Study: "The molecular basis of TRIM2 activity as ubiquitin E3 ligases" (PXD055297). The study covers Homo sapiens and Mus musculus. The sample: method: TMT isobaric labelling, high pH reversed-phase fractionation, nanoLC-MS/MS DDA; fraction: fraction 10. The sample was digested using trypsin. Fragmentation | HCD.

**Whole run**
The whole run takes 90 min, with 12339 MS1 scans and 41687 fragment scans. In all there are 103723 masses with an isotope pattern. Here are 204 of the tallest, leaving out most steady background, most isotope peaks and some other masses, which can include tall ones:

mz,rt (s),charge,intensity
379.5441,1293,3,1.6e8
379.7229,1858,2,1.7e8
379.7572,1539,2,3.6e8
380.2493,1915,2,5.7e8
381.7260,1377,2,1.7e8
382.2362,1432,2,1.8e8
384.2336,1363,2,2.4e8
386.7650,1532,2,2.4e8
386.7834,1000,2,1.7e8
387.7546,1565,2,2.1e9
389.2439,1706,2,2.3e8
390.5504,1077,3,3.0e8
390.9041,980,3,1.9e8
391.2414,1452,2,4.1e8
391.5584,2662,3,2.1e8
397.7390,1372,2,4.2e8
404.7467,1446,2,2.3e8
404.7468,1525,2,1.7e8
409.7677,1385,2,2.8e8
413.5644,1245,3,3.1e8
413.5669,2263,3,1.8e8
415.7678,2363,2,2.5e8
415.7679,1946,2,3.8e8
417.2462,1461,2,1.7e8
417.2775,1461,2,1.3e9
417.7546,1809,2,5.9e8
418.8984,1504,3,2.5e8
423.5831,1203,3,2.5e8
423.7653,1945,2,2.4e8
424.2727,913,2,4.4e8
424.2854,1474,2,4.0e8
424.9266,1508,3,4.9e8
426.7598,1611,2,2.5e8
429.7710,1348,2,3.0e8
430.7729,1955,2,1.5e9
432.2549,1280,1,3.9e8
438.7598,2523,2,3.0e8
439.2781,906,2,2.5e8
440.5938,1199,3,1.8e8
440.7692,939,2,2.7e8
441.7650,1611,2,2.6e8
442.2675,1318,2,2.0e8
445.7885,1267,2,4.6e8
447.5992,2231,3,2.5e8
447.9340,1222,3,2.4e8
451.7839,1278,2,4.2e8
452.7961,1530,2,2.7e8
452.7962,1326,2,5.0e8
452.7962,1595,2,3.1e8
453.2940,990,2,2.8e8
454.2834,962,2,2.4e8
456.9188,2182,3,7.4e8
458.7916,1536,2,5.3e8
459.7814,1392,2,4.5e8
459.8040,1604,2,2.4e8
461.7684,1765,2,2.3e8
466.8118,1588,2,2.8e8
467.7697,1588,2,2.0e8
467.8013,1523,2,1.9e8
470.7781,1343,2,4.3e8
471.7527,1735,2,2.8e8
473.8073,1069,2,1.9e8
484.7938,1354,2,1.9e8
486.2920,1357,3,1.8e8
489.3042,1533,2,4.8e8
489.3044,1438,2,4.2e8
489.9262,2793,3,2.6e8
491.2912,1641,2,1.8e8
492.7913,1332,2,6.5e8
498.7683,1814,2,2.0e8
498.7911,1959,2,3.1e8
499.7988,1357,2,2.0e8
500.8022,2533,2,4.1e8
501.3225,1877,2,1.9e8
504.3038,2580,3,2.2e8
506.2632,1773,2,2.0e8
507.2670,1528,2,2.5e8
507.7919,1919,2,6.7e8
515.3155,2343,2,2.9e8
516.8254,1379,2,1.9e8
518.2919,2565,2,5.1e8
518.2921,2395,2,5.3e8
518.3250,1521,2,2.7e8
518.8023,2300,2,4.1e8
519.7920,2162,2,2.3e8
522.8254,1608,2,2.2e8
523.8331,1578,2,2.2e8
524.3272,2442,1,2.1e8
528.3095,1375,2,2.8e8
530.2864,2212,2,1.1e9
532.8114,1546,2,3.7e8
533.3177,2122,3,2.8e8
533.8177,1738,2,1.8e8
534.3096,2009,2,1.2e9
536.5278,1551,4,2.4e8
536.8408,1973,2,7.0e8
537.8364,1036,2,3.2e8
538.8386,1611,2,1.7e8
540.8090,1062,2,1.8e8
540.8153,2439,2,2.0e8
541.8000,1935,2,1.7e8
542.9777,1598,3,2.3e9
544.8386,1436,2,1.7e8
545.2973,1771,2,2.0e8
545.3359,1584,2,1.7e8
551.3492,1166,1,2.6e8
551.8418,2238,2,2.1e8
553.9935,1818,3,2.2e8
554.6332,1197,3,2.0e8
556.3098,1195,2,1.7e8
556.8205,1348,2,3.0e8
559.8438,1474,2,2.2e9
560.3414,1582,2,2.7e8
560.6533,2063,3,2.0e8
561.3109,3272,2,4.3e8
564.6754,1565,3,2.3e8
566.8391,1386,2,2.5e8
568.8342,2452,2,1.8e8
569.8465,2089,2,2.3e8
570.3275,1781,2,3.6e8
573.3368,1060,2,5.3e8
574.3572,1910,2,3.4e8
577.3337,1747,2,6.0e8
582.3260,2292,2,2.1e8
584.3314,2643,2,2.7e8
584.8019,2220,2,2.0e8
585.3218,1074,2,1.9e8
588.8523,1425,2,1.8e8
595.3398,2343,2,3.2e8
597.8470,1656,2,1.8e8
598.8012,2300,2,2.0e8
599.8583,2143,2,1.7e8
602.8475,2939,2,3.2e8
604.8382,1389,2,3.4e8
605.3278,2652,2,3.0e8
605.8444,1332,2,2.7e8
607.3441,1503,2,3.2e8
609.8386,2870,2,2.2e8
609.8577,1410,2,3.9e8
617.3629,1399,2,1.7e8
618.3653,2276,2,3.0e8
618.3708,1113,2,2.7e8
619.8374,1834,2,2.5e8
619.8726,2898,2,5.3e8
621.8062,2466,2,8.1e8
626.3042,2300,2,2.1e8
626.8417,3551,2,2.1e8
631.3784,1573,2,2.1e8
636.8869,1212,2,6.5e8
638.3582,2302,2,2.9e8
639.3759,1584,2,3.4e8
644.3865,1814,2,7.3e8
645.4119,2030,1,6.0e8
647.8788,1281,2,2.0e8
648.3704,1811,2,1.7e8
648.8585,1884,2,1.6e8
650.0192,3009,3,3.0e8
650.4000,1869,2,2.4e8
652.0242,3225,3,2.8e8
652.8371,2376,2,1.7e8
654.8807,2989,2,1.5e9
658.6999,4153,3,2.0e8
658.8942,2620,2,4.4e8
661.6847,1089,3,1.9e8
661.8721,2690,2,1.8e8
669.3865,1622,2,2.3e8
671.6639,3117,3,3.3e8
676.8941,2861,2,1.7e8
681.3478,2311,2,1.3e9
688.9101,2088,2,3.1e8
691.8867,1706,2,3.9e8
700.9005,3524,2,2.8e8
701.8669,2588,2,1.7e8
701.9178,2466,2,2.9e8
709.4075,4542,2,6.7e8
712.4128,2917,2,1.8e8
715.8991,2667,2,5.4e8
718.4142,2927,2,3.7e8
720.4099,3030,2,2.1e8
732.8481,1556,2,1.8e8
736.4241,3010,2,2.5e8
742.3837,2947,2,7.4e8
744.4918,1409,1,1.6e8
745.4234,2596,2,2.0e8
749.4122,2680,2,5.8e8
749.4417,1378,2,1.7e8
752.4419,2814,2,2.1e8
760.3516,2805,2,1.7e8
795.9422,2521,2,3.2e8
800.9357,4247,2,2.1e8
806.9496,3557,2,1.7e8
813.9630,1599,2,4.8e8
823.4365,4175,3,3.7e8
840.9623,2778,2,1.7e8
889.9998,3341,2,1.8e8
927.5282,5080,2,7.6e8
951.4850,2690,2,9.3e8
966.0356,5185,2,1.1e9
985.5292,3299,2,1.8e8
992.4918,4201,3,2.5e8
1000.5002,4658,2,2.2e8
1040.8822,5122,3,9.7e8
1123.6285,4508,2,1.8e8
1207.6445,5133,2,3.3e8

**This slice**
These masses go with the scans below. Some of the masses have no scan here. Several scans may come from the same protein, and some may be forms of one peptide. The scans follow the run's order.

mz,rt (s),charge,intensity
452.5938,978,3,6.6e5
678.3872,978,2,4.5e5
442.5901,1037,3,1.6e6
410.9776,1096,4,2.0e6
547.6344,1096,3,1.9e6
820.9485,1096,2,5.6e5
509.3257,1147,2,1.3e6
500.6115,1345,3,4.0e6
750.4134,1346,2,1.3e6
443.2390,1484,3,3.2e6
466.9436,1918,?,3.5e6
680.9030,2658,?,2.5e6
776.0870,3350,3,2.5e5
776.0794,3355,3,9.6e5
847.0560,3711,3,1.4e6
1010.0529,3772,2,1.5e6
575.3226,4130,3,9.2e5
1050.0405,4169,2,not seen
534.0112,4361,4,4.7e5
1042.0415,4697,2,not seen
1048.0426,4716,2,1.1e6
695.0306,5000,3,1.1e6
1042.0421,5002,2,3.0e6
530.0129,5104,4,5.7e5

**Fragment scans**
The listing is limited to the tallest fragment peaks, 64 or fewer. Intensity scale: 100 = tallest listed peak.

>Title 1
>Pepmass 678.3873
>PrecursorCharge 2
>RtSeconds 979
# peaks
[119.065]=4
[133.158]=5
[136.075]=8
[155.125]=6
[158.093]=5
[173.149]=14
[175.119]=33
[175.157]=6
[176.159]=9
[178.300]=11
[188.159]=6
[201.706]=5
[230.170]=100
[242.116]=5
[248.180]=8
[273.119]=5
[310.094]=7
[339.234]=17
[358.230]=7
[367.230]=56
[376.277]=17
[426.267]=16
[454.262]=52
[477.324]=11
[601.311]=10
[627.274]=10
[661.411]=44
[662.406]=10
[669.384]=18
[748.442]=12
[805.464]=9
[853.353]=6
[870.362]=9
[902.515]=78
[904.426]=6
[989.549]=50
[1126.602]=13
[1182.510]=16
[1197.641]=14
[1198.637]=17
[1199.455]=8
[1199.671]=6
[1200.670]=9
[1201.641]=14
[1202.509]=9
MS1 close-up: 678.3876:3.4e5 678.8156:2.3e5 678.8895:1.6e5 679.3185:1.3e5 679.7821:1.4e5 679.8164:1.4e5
Likeliest peptide: (tmt)-HSPGSPSTK(tmt) (0.99)
Ions assigned:
y(1) 376.277
y(2) 477.324
y(4) 661.411
y(5) 748.442
y(6) 805.464
y(7) 902.515
y(8) 989.549
b(1) 367.230
b(2) 454.262
a(1) 339.234
a(2) 426.267
p-18^2 669.384
internal-SPG 242.116
intact tag 230.170

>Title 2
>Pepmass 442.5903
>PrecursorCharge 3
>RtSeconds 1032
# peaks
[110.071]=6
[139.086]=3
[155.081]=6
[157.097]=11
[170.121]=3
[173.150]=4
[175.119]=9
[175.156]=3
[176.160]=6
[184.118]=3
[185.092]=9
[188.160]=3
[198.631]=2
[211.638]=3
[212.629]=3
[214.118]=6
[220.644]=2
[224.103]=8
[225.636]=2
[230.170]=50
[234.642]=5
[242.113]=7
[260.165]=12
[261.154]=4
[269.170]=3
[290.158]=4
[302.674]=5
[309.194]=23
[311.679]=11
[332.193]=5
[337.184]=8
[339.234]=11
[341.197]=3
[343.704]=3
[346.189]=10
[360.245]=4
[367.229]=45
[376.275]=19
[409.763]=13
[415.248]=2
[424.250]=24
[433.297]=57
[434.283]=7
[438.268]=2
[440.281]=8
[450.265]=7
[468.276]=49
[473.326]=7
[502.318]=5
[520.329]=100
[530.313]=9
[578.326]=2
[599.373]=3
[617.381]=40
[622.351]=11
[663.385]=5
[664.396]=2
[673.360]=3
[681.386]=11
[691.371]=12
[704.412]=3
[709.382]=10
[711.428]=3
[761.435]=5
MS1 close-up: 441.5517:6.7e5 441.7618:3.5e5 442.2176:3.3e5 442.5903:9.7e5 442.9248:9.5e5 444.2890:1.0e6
Likeliest peptide: (tmt)-HTPGSPSGK(tmt) (0.99)
Ions assigned:
y(1) 376.275
y(2) 433.297
y(3) 520.329
y(4) 617.381
y(4)^2 309.194
y(5) 704.412
y(6) 761.435
b(1) 367.229
b(1)^2 184.118
b(2) 468.276
b(2)^2 234.642
b(4) 622.351
b(4)^2 311.679
b(5) 709.382
y(3)-18 502.318
y(4)-18 599.373
y(5)-18^2 343.704
b(2)-18 450.265
b(2)-18^2 225.636
b(4)-18^2 302.674
b(5)-18 691.371
b(5)-18^2 346.189
a(1) 339.234
a(2) 440.281
a(5) 681.386
p^2 663.385
internal-PG 155.081
internal-SP-28 157.097
internal-SP 185.092
internal-PGS-18 224.103
internal-PGS 242.113
imm H 110.071
intact tag 230.170

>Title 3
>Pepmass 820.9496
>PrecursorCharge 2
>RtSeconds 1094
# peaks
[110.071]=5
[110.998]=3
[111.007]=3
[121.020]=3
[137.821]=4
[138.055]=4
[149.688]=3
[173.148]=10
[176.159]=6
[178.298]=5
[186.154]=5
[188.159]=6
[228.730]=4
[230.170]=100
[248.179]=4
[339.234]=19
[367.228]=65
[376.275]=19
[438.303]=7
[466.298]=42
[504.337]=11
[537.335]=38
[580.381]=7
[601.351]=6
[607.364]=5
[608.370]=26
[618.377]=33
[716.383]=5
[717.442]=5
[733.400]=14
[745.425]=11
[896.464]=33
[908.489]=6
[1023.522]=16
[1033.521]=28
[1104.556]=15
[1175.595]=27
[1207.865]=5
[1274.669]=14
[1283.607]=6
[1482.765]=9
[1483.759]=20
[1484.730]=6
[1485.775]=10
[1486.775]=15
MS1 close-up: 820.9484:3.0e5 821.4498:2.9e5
Likeliest peptide: (tmt)-HVAAHYDNQK(tmt) (0.99)
Ions assigned:
y(1) 376.275
y(2) 504.337
y(3) 618.377
y(4) 733.400
y(5) 896.464
y(6) 1033.521
y(7) 1104.556
y(8) 1175.595
y(9) 1274.669
b(1) 367.228
b(2) 466.298
b(3) 537.335
b(4) 608.370
b(5) 745.425
b(6) 908.489
b(7) 1023.522
y(3)-17 601.351
y(4)-17 716.383
a(1) 339.234
a(2) 438.303
imm H 110.071
intact tag 230.170

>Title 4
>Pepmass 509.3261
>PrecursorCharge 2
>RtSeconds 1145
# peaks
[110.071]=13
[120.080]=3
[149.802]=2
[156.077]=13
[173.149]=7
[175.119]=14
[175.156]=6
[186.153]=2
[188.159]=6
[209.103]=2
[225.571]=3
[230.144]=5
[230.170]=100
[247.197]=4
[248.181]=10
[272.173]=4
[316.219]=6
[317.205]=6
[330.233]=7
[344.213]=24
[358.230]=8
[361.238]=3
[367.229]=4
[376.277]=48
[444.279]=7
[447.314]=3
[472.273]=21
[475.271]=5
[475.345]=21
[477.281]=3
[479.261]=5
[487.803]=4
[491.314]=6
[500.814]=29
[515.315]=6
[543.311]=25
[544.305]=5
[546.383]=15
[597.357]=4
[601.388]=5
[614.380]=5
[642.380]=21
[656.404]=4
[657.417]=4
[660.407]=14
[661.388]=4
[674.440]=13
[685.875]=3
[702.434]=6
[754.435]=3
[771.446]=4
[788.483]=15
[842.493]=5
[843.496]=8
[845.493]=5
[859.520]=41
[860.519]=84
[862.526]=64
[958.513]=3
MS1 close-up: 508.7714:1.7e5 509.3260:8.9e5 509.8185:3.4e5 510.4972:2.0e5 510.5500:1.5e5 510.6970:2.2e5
Likeliest peptide: unidentified

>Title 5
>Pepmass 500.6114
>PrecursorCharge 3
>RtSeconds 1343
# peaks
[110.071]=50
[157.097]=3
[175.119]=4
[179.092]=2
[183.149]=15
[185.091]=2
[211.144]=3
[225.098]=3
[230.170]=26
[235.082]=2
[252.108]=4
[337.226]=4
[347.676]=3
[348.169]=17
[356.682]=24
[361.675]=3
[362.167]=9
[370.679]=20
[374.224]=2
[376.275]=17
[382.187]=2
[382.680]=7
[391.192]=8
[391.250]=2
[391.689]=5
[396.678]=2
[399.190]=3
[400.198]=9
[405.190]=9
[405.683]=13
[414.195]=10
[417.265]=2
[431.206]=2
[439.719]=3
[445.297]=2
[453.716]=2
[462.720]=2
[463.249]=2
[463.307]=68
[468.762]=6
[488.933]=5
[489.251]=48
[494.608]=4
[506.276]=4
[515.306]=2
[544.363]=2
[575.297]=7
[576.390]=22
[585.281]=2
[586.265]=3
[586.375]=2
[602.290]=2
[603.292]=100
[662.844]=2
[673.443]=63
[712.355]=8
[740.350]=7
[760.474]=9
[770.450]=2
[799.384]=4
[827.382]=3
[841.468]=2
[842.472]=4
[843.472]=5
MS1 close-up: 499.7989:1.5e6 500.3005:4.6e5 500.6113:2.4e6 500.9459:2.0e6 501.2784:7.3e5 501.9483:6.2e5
Likeliest peptide: (tmt)-GSDNHSPISK(tmt) (0.99)
Ions assigned:
y(1) 376.275
y(2) 463.307
y(3) 576.390
y(4) 673.443
y(4)^2 337.226
y(5) 760.474
b(2) 374.224
b(3) 489.251
b(4) 603.292
b(5) 740.350
b(5)^2 370.679
b(6) 827.382
b(6)^2 414.195
b(7)^2 462.720
y(2)-18 445.297
b(4)-18 585.281
b(4)-17 586.265
b(5)-18^2 361.675
b(5)-17^2 362.167
b(6)-18^2 405.190
b(6)-17^2 405.683
b(7)-18^2 453.716
a(4) 575.297
a(5) 712.355
a(6) 799.384
p-18^3 494.608
internal-SP-28 157.097
internal-PI-28 183.149
internal-SP 185.091
internal-PI 211.144
internal-HS 225.098
internal-NH 252.108
imm H 110.071
intact tag 230.170

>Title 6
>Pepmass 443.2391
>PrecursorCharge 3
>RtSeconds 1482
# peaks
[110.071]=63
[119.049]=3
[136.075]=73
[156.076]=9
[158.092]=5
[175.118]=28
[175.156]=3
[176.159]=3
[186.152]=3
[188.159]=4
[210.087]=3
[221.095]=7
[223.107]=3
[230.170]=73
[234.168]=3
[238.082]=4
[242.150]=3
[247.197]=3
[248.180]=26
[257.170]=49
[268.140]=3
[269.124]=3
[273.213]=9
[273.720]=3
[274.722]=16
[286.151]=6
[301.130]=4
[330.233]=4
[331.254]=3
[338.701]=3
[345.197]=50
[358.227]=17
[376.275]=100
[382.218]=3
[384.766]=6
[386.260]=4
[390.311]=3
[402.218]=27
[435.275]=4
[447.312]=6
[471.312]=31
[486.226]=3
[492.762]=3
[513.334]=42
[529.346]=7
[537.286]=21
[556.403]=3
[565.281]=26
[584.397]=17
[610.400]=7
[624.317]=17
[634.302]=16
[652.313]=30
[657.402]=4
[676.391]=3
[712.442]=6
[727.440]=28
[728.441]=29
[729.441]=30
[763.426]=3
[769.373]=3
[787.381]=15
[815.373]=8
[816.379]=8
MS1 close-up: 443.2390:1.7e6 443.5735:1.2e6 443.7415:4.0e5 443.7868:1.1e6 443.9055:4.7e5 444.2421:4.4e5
Likeliest peptide: (tmt)-N(deam)GYSYHK(tmt) (0.99)
Ions assigned:
y(1) 376.275
y(2) 513.334
y(2)^2 257.170
y(3) 676.391
y(3)^2 338.701
y(4) 763.426
y(4)^2 382.218
b(1) 345.197
b(2) 402.218
b(3) 565.281
b(4) 652.313
b(5) 815.373
b(4)-18 634.302
a(3) 537.286
a(4) 624.317
a(5) 787.381
internal-YH 301.130
imm H 110.071
imm Y 136.075
intact tag 230.170
b(5)+i 816.379

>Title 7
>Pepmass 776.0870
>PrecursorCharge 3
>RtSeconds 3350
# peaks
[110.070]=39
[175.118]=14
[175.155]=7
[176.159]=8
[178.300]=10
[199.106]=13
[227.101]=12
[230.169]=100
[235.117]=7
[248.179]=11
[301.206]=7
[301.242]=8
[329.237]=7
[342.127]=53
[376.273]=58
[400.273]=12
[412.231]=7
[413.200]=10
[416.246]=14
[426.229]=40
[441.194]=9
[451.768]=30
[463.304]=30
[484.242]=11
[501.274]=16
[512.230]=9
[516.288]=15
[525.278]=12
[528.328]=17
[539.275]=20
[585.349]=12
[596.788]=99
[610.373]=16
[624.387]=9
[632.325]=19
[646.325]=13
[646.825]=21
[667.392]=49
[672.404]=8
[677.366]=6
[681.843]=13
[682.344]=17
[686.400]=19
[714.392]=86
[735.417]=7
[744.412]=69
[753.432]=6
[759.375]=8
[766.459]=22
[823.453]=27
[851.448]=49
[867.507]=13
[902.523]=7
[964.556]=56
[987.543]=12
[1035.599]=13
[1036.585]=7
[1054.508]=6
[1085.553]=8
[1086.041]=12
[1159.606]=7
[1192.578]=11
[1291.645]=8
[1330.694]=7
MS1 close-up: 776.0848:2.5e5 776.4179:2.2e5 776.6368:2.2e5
Likeliest peptide: (tmt)-GIQGEHPEDVAPTVGFSK(tmt) (0.99)
Ions assigned:
y(1) 376.273
y(2) 463.304
y(3) 610.373
y(4) 667.392
y(5) 766.459
y(6) 867.507
y(7) 964.556
y(8) 1035.599
b(2) 400.273
b(3) 528.328
b(4) 585.349
b(5) 714.392
b(6) 851.448
b(6)^2 426.229
b(8)^2 539.275
b(9) 1192.578
b(9)^2 596.788
b(10) 1291.645
b(10)^2 646.325
b(11)^2 681.843
a(5) 686.400
a(6) 823.453
internal-PT 199.106
internal-PE 227.101
internal-HP 235.117
internal-PED 342.127
internal-PEDV 441.194
internal-PEDVA 512.230
imm H 110.070
intact tag 230.169
b(10)^2+i 646.825
b(11)^2+i 682.344

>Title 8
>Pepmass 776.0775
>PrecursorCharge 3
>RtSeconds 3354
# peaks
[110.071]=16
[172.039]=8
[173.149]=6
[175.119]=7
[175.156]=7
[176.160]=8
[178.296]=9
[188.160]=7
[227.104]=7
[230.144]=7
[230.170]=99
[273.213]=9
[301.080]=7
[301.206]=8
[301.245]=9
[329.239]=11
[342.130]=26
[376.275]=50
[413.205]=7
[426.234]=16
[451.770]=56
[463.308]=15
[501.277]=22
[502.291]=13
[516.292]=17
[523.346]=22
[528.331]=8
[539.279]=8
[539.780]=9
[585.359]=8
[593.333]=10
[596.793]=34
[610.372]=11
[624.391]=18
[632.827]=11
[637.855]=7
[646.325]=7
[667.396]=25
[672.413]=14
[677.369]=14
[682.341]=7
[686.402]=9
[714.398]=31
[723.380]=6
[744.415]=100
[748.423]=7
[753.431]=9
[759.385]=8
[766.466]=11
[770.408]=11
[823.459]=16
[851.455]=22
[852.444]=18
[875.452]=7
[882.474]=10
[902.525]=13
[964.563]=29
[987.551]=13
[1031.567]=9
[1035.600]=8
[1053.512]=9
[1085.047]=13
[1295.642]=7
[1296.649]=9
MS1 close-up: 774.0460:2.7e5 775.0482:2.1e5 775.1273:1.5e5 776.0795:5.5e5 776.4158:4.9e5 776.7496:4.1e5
The same precursor as scan 7 and at about the same time. The peaks in common include scan 7's b(10)^2, y(1), y(2), y(3), y(4), y(5), y(7) and y(8).
Likeliest peptide: (tmt)-GIQGEHPEDVAPTVGFSK(tmt) (0.90)
Ions assigned:
y(1) 376.275
y(2) 463.308
y(3) 610.372
y(4) 667.396
y(5) 766.466
y(7) 964.563
y(8) 1035.600
b(3) 528.331
b(4) 585.359
b(5) 714.398
b(6) 851.455
b(6)^2 426.234
b(8)^2 539.279
b(9)^2 596.793
b(10)^2 646.325
a(5) 686.402
a(6) 823.459
p-17^3 770.408
internal-PED 342.130
imm H 110.071
intact tag 230.170
b(8)^2+i 539.780

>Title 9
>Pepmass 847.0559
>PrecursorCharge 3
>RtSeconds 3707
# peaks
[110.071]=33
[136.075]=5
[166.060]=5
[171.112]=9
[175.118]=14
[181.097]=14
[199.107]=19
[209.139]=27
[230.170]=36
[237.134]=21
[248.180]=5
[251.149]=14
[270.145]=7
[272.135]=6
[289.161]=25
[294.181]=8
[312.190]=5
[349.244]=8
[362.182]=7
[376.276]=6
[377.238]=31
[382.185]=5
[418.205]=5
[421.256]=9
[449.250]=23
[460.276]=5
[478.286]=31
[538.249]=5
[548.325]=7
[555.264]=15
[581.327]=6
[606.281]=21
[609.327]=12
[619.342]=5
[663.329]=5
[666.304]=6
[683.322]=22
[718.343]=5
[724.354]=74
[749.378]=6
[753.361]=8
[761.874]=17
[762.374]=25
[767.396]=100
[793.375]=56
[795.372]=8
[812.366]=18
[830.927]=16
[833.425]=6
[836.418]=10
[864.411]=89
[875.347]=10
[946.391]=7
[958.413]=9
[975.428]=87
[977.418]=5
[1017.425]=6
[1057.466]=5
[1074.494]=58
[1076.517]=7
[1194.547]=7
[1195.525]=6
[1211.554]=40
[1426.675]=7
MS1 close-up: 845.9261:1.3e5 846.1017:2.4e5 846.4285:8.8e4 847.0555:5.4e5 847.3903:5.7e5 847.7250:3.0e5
Likeliest peptide: (tmt)-FTMDC(triox)AAPTIHVYEQHENR (0.90)
Ions assigned:
y(1) 175.118
y(2) 289.161
y(3) 418.205
y(4) 555.264
y(5) 683.322
y(6) 812.366
y(7) 975.428
y(8) 1074.494
y(9) 1211.554
y(9)^2 606.281
y(12)^2 761.874
b(1) 377.238
b(2) 478.286
b(3) 609.327
b(4) 724.354
b(5) 875.347
b(6) 946.391
b(7) 1017.425
y(2)-17 272.135
y(8)-17 1057.466
y(12)-17^2 753.361
b(2)-18 460.276
a(1) 349.244
a(3) 581.327
internal-PT-28 171.112
internal-PT-18 181.097
internal-PT 199.107
internal-HV-28 209.139
internal-HV 237.134
internal-IH 251.149
internal-APT 270.145
internal-PTI-18 294.181
internal-PTI 312.190
internal-PTIH 449.250
imm H 110.071
imm Y 136.075
intact tag 230.170
y(12)^2+i 762.374

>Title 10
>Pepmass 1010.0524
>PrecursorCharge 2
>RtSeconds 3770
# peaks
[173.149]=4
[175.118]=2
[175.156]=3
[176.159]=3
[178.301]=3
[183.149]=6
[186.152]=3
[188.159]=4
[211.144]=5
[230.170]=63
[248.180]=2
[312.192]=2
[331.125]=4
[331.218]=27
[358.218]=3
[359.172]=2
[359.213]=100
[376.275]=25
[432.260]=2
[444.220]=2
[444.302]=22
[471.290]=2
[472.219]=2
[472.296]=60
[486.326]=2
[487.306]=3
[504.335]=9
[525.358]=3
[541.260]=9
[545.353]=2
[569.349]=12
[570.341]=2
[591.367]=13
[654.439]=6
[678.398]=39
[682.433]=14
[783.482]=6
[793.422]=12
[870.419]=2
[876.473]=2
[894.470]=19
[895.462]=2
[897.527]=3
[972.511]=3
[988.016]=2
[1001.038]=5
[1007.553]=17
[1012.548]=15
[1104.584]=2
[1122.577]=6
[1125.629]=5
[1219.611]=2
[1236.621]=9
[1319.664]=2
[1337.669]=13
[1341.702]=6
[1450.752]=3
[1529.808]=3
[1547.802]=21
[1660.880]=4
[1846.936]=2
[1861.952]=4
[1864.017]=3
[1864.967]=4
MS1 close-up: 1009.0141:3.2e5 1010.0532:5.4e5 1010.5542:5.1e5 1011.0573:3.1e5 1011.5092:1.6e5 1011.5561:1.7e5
Likeliest peptide: (tmt)-ELPITNDITDSSQK(tmt) (0.99)
Ions assigned:
y(1) 376.275
y(2) 504.335
y(3) 591.367
y(4) 678.398
y(5) 793.422
y(6) 894.470
y(7) 1007.553
y(8) 1122.577
y(9) 1236.621
y(10) 1337.669
y(11) 1450.752
y(12) 1547.802
y(13) 1660.880
b(1) 359.213
b(2) 472.296
b(3) 569.349
b(4) 682.433
b(5) 783.482
b(6) 897.527
b(7) 1012.548
b(8) 1125.629
b(10) 1341.702
y(2)-18 486.326
y(2)-17 487.306
y(6)-18 876.473
y(8)-18 1104.584
y(9)-17 1219.611
y(10)-18 1319.664
y(12)-18 1529.808
a(1) 331.218
a(2) 444.302
a(4) 654.439
p-18^2 1001.038
internal-LP-28 183.149
internal-LP 211.144
internal-PIT 312.192
internal-TND 331.125
internal-PITND 541.260
intact tag 230.170

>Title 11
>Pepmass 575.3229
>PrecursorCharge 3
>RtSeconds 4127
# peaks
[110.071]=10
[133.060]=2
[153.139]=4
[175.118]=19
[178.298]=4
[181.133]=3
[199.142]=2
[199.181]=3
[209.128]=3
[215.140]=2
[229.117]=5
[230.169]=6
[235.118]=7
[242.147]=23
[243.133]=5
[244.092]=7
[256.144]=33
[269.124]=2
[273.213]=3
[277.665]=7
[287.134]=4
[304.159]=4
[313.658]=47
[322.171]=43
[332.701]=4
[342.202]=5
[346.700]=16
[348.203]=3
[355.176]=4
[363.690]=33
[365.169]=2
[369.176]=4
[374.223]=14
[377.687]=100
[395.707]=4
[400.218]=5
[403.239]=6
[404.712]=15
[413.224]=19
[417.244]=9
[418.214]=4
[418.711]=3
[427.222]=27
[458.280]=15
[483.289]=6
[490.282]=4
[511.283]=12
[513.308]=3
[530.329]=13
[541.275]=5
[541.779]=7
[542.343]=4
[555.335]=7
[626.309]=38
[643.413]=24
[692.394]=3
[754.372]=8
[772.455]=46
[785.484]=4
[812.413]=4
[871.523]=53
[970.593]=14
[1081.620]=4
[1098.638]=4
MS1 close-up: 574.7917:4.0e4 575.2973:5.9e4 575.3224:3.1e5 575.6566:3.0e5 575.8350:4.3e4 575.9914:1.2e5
Likeliest peptide: (tmt)-SGHDQVVELLLER (0.99)
Ions assigned:
y(1) 175.118
y(2) 304.159
y(3) 417.244
y(3)^2 209.128
y(4) 530.329
y(5) 643.413
y(6) 772.455
y(7) 871.523
y(8) 970.593
b(2) 374.223
b(3) 511.283
b(3)^2 256.144
b(4) 626.309
b(4)^2 313.658
b(5) 754.372
b(5)^2 377.687
b(6)^2 427.222
b(8)^2 541.275
y(2)-17 287.134
y(3)-17 400.218
y(4)-17 513.308
y(9)-17 1081.620
b(5)-17^2 369.176
b(6)-18^2 418.214
b(6)-17^2 418.711
a(3) 483.289
internal-VV 199.142
internal-EL-28 215.140
internal-VE 229.117
internal-EL 243.133
internal-DQ 244.092
internal-VEL 342.202
imm H 110.071
intact tag 230.169
b(8)^2+i 541.779

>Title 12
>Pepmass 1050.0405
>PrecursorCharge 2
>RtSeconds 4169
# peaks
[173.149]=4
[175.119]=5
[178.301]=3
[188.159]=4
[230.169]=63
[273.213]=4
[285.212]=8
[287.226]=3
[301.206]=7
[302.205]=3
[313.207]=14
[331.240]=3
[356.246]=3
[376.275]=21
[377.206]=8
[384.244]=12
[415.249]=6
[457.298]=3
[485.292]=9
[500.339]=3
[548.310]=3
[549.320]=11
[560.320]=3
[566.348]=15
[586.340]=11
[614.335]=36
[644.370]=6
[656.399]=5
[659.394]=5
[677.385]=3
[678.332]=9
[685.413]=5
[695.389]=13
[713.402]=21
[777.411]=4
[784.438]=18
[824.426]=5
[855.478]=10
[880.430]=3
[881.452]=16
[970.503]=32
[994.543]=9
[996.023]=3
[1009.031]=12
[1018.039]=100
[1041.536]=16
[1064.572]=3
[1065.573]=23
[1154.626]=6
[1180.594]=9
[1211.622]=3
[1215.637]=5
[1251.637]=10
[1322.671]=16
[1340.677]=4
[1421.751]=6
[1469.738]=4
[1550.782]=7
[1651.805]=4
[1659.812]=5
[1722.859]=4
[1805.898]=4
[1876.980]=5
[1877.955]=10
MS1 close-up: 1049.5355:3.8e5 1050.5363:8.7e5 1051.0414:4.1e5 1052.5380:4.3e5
Likeliest peptide: (tmt)-M(ox)ATEVAADALGEEW(kyn)K(tmt) (0.90)
Ions assigned:
y(1) 376.275
y(2) 566.348
y(3) 695.389
y(4) 824.426
y(5) 881.452
y(6) 994.543
y(7) 1065.573
y(8) 1180.594
y(9) 1251.637
y(10) 1322.671
y(11) 1421.751
y(12) 1550.782
y(13) 1651.805
y(14) 1722.859
b(1) 377.206
b(4) 678.332
b(5) 777.411
y(2)-17 549.320
y(3)-18 677.385
b(2)-64 384.244
b(3)-64 485.292
b(4)-64 614.335
b(5)-64 713.402
b(6)-64 784.438
b(7)-64 855.478
b(8)-64 970.503
b(10)-64 1154.626
b(12)-64 1340.677
p-64^2 1018.039
p-17^2 1041.536
intact tag 230.169

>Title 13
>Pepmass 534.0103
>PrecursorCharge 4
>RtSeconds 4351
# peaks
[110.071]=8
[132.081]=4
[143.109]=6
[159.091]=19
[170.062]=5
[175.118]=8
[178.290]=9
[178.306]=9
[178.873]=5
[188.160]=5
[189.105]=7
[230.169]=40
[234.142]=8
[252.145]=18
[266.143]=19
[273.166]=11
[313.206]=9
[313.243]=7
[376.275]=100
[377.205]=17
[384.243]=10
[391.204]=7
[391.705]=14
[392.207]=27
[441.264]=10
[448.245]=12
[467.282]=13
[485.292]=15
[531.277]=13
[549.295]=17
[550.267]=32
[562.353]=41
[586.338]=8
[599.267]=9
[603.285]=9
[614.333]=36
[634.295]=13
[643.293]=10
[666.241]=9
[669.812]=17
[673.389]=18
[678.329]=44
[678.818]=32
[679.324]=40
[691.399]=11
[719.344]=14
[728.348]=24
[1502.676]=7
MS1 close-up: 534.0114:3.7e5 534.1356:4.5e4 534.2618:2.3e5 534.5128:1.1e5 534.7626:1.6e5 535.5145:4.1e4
Compared with scan 12, this peptide measures about 33.95 Da heavier. The peaks in common include that scan's b(1), b(4) and y(1).
Likeliest peptide: (tmt)-M(ox)ATEVAADALGEEWK(tmt) plus a calcium ion in place of two protons (+37.947 Da), site not determined (0.90)
Ions assigned:
y(1) 376.275
y(2) 562.353
y(3) 691.399
y(7)^2 550.267
y(9)^2 643.293
y(10)^2 678.818
y(11)^2 728.348
b(1) 377.205
b(2) 448.245
b(3) 549.295
b(4) 678.329
y(2)-17^2 273.166
y(3)-18 673.389
y(8)-17^2 599.267
y(9)-18^2 634.295
y(10)-18^2 669.812
y(11)-18^2 719.344
b(2)-64 384.243
b(3)-64 485.292
b(3)-18 531.277
b(4)-64 614.333
imm W 159.091
intact tag 230.169
y(10)^2+i 679.324

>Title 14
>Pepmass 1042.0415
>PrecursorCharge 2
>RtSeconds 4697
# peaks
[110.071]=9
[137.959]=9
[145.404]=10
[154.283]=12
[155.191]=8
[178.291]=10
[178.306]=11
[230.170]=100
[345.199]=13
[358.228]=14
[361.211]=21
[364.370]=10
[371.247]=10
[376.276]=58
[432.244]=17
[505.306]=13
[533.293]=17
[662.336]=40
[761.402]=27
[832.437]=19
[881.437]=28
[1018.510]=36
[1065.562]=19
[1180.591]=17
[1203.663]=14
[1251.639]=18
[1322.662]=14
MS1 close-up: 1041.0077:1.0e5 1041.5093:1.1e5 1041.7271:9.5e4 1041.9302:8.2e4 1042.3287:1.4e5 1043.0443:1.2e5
Compared with scan 12, the neutral mass is about 16.00 Da lighter. Recurring here: that scan's y(1), y(5), y(7), y(8), y(9) and y(10). Shifted by that mass: that scan's b(1) to 361.211, b(4) to 662.336, b(5) to 761.402.
Likeliest peptide: (tmt)-MATEVAADALGEEW(kyn)K(tmt) (0.85)
Ions assigned:
y(1) 376.276
y(5) 881.437
y(7) 1065.562
y(8) 1180.591
y(9) 1251.639
y(10) 1322.662
b(1) 361.211
b(2) 432.244
b(3) 533.293
b(4) 662.336
b(5) 761.402
b(6) 832.437
b(8) 1018.510
a(3) 505.306
intact tag 230.170

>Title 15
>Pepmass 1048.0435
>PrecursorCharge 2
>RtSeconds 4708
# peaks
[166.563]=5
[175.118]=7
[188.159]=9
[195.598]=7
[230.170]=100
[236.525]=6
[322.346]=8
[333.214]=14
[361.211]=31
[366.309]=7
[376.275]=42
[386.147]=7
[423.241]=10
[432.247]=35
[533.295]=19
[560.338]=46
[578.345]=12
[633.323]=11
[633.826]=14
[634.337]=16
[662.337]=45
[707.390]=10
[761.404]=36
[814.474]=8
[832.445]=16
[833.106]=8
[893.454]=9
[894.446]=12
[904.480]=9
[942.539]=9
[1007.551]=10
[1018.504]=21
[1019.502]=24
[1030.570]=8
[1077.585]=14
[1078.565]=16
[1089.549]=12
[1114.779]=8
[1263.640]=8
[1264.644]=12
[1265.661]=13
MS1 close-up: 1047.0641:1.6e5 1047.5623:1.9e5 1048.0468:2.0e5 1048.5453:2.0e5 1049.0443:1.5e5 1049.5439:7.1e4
Relative to scan 14, this peptide measures about 12.00 Da heavier. Shared peaks include scan 14's b(1), b(2), b(3), b(4), b(5), b(6), b(8) and y(1). Moved by the same mass: scan 14's y(5) to 893.454, y(7) to 1077.585, y(9) to 1263.640.
Likeliest peptide: (tmt)-MATEVAADALGEEW(ox)K(tmt) (0.90)
Ions assigned:
y(1) 376.275
y(2) 578.345
y(3) 707.390
y(5) 893.454
y(7) 1077.585
y(9) 1263.640
b(1) 361.211
b(2) 432.247
b(3) 533.295
b(4) 662.337
b(5) 761.404
b(6) 832.445
b(8) 1018.504
b(9) 1089.549
y(2)-18 560.338
a(1) 333.214
intact tag 230.170
b(8)+i 1019.502
y(9)+i 1264.644

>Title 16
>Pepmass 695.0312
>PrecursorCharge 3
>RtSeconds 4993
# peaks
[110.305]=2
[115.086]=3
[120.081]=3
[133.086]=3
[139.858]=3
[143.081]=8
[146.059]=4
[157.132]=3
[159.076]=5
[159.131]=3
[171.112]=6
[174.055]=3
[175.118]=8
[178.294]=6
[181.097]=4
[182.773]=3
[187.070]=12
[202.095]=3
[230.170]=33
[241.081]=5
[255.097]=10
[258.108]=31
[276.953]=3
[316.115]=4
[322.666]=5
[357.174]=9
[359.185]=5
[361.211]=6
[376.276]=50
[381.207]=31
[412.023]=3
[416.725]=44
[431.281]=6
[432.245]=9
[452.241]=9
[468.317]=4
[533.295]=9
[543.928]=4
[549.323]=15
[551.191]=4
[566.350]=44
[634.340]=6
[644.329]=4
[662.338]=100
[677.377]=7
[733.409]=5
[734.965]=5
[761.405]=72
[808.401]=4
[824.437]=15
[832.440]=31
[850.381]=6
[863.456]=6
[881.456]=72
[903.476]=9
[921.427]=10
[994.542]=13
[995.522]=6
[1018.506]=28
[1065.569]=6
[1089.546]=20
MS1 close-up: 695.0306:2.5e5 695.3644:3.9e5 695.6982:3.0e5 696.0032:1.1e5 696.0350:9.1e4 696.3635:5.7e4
Same neutral mass as scan 14, at another charge, but 5 min later. Shared peaks include scan 14's b(3), b(4), b(5), b(6), b(8), y(1), y(5) and y(7).
Likeliest peptide: (tmt)-MATEVAADALGEEW(kyn)K(tmt) (0.90)
Ions assigned:
y(1) 376.276
y(2) 566.350
y(4) 824.437
y(5) 881.456
y(6) 994.542
y(7) 1065.569
b(1) 361.211
b(2) 432.245
b(3) 533.295
b(4) 662.338
b(5) 761.405
b(6) 832.440
b(7) 903.476
b(8) 1018.506
b(9) 1089.546
y(2)-17 549.323
y(3)-18 677.377
b(4)-18 644.329
a(4) 634.340
a(5) 733.409
internal-AA-28 115.086
internal-AA 143.081
internal-AD-28 159.076
internal-VA 171.112
internal-AD 187.070
internal-AAD 258.108
internal-GEE 316.115
internal-VAAD 357.174
intact tag 230.170

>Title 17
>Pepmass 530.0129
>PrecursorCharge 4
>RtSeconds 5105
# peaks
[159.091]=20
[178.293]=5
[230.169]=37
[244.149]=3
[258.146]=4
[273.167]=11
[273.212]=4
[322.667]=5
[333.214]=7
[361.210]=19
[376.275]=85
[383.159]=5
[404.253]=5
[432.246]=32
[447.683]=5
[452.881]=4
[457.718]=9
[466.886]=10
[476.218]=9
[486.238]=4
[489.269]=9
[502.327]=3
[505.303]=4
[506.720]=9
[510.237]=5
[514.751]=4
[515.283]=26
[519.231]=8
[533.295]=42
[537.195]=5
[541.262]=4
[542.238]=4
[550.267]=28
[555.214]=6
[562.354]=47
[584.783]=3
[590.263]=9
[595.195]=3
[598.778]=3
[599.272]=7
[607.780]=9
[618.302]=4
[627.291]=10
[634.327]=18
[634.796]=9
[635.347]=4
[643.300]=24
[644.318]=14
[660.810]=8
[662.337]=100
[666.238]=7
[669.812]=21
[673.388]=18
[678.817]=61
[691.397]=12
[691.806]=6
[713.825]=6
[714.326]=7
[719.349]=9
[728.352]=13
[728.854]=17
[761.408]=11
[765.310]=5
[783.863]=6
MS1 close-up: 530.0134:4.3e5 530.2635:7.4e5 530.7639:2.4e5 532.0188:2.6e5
Against scan 13, the neutral mass is about 15.99 Da lighter. The peaks in common include that scan's y(1), y(2), y(3), y(7)^2, y(9)^2, y(10)^2 and y(11)^2. Shifted by that mass: that scan's b(1) to 361.210, b(2) to 432.246, b(3) to 533.295, b(4) to 662.337.
Likeliest peptide: (tmt)-MATEVAADALGEEWK(tmt) and a calcium ion in place of two protons (+37.947 Da), position not fixed by the fragments (0.90)
Ions assigned:
y(1) 376.275
y(2) 562.354
y(3) 691.397
y(6)^2 514.751
y(7)^2 550.267
y(8)^2 607.780
y(9)^2 643.300
y(10)^2 678.817
y(11)^2 728.352
b(1) 361.210
b(2) 432.246
b(3) 533.295
b(4) 662.337
b(5) 761.408
y(2)-17^2 273.167
y(3)-18 673.388
y(7)-18^2 541.262
y(8)-18^2 598.778
y(8)-17^2 599.272
y(10)-18^2 669.812
y(11)-18^2 719.349
y(12)-18^2 783.863
b(3)-18 515.283
a(1) 333.214
a(2) 404.253
a(3) 505.303
imm W 159.091
intact tag 230.169
y(11)^2+i 728.854

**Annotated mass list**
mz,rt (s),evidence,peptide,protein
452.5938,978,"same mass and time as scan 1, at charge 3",(tmt)-HSPGSPSTK(tmt),Ank2
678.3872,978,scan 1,(tmt)-HSPGSPSTK(tmt),Ank2
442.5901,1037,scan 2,(tmt)-HTPGSPSGK(tmt),Ank2
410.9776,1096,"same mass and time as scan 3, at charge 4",(tmt)-HVAAHYDNQK(tmt),Ank2 (or a close relative)
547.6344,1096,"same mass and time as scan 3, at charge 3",(tmt)-HVAAHYDNQK(tmt),Ank2 (or a close relative)
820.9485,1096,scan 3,(tmt)-HVAAHYDNQK(tmt),Ank2 (or a close relative)
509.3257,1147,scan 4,unlabelled,-
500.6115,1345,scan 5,(tmt)-GSDNHSPISK(tmt),Cntn1
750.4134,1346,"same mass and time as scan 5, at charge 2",(tmt)-GSDNHSPISK(tmt),Cntn1
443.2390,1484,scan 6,(tmt)-N(deam)GYSYHK(tmt),Cntn1
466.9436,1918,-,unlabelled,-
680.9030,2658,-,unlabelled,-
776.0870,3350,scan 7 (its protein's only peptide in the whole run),(tmt)-GIQGEHPEDVAPTVGFSK(tmt),Arl13b (rests on one peptide)
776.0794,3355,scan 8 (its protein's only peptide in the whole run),(tmt)-GIQGEHPEDVAPTVGFSK(tmt),Arl13b (rests on one peptide)
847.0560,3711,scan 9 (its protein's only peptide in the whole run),(tmt)-FTMDC(triox)AAPTIHVYEQHENR,Emc8 (rests on one peptide)
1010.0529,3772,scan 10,(tmt)-ELPITNDITDSSQK(tmt),Ank2
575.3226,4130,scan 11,(tmt)-SGHDQVVELLLER,Ank2
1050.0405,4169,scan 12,(tmt)-M(ox)ATEVAADALGEEW(kyn)K(tmt),Rps6
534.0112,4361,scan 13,"(tmt)-M(ox)ATEVAADALGEEWK(tmt), carrying a calcium ion in place of two protons (+37.947 Da) at an undetermined site",Rps6
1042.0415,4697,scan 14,(tmt)-MATEVAADALGEEW(kyn)K(tmt),Rps6
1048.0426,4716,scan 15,(tmt)-MATEVAADALGEEW(ox)K(tmt),Rps6
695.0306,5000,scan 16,(tmt)-MATEVAADALGEEW(kyn)K(tmt),Rps6
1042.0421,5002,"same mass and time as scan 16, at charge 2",(tmt)-MATEVAADALGEEW(kyn)K(tmt),Rps6
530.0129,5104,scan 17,(tmt)-MATEVAADALGEEWK(tmt) with a calcium ion in place of two protons (+37.947 Da) (unlocalised),Rps6

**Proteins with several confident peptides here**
- Scans 1, 2, 3, 10 and 11: 5 peptides of Ankyrin-2 (Ank2, Q8C8R3). These scans cover residues 309-321, 601-610, 1838-1846, 1861-1869 and 2241-2254 of its 3898 residues. 1 of the peptides could also come from a close relative.
- Scans 5 and 6: 2 peptides of Contactin-1 (Cntn1, P12960). These scans cover residues 367-373 and 629-638 of its 1020 residues.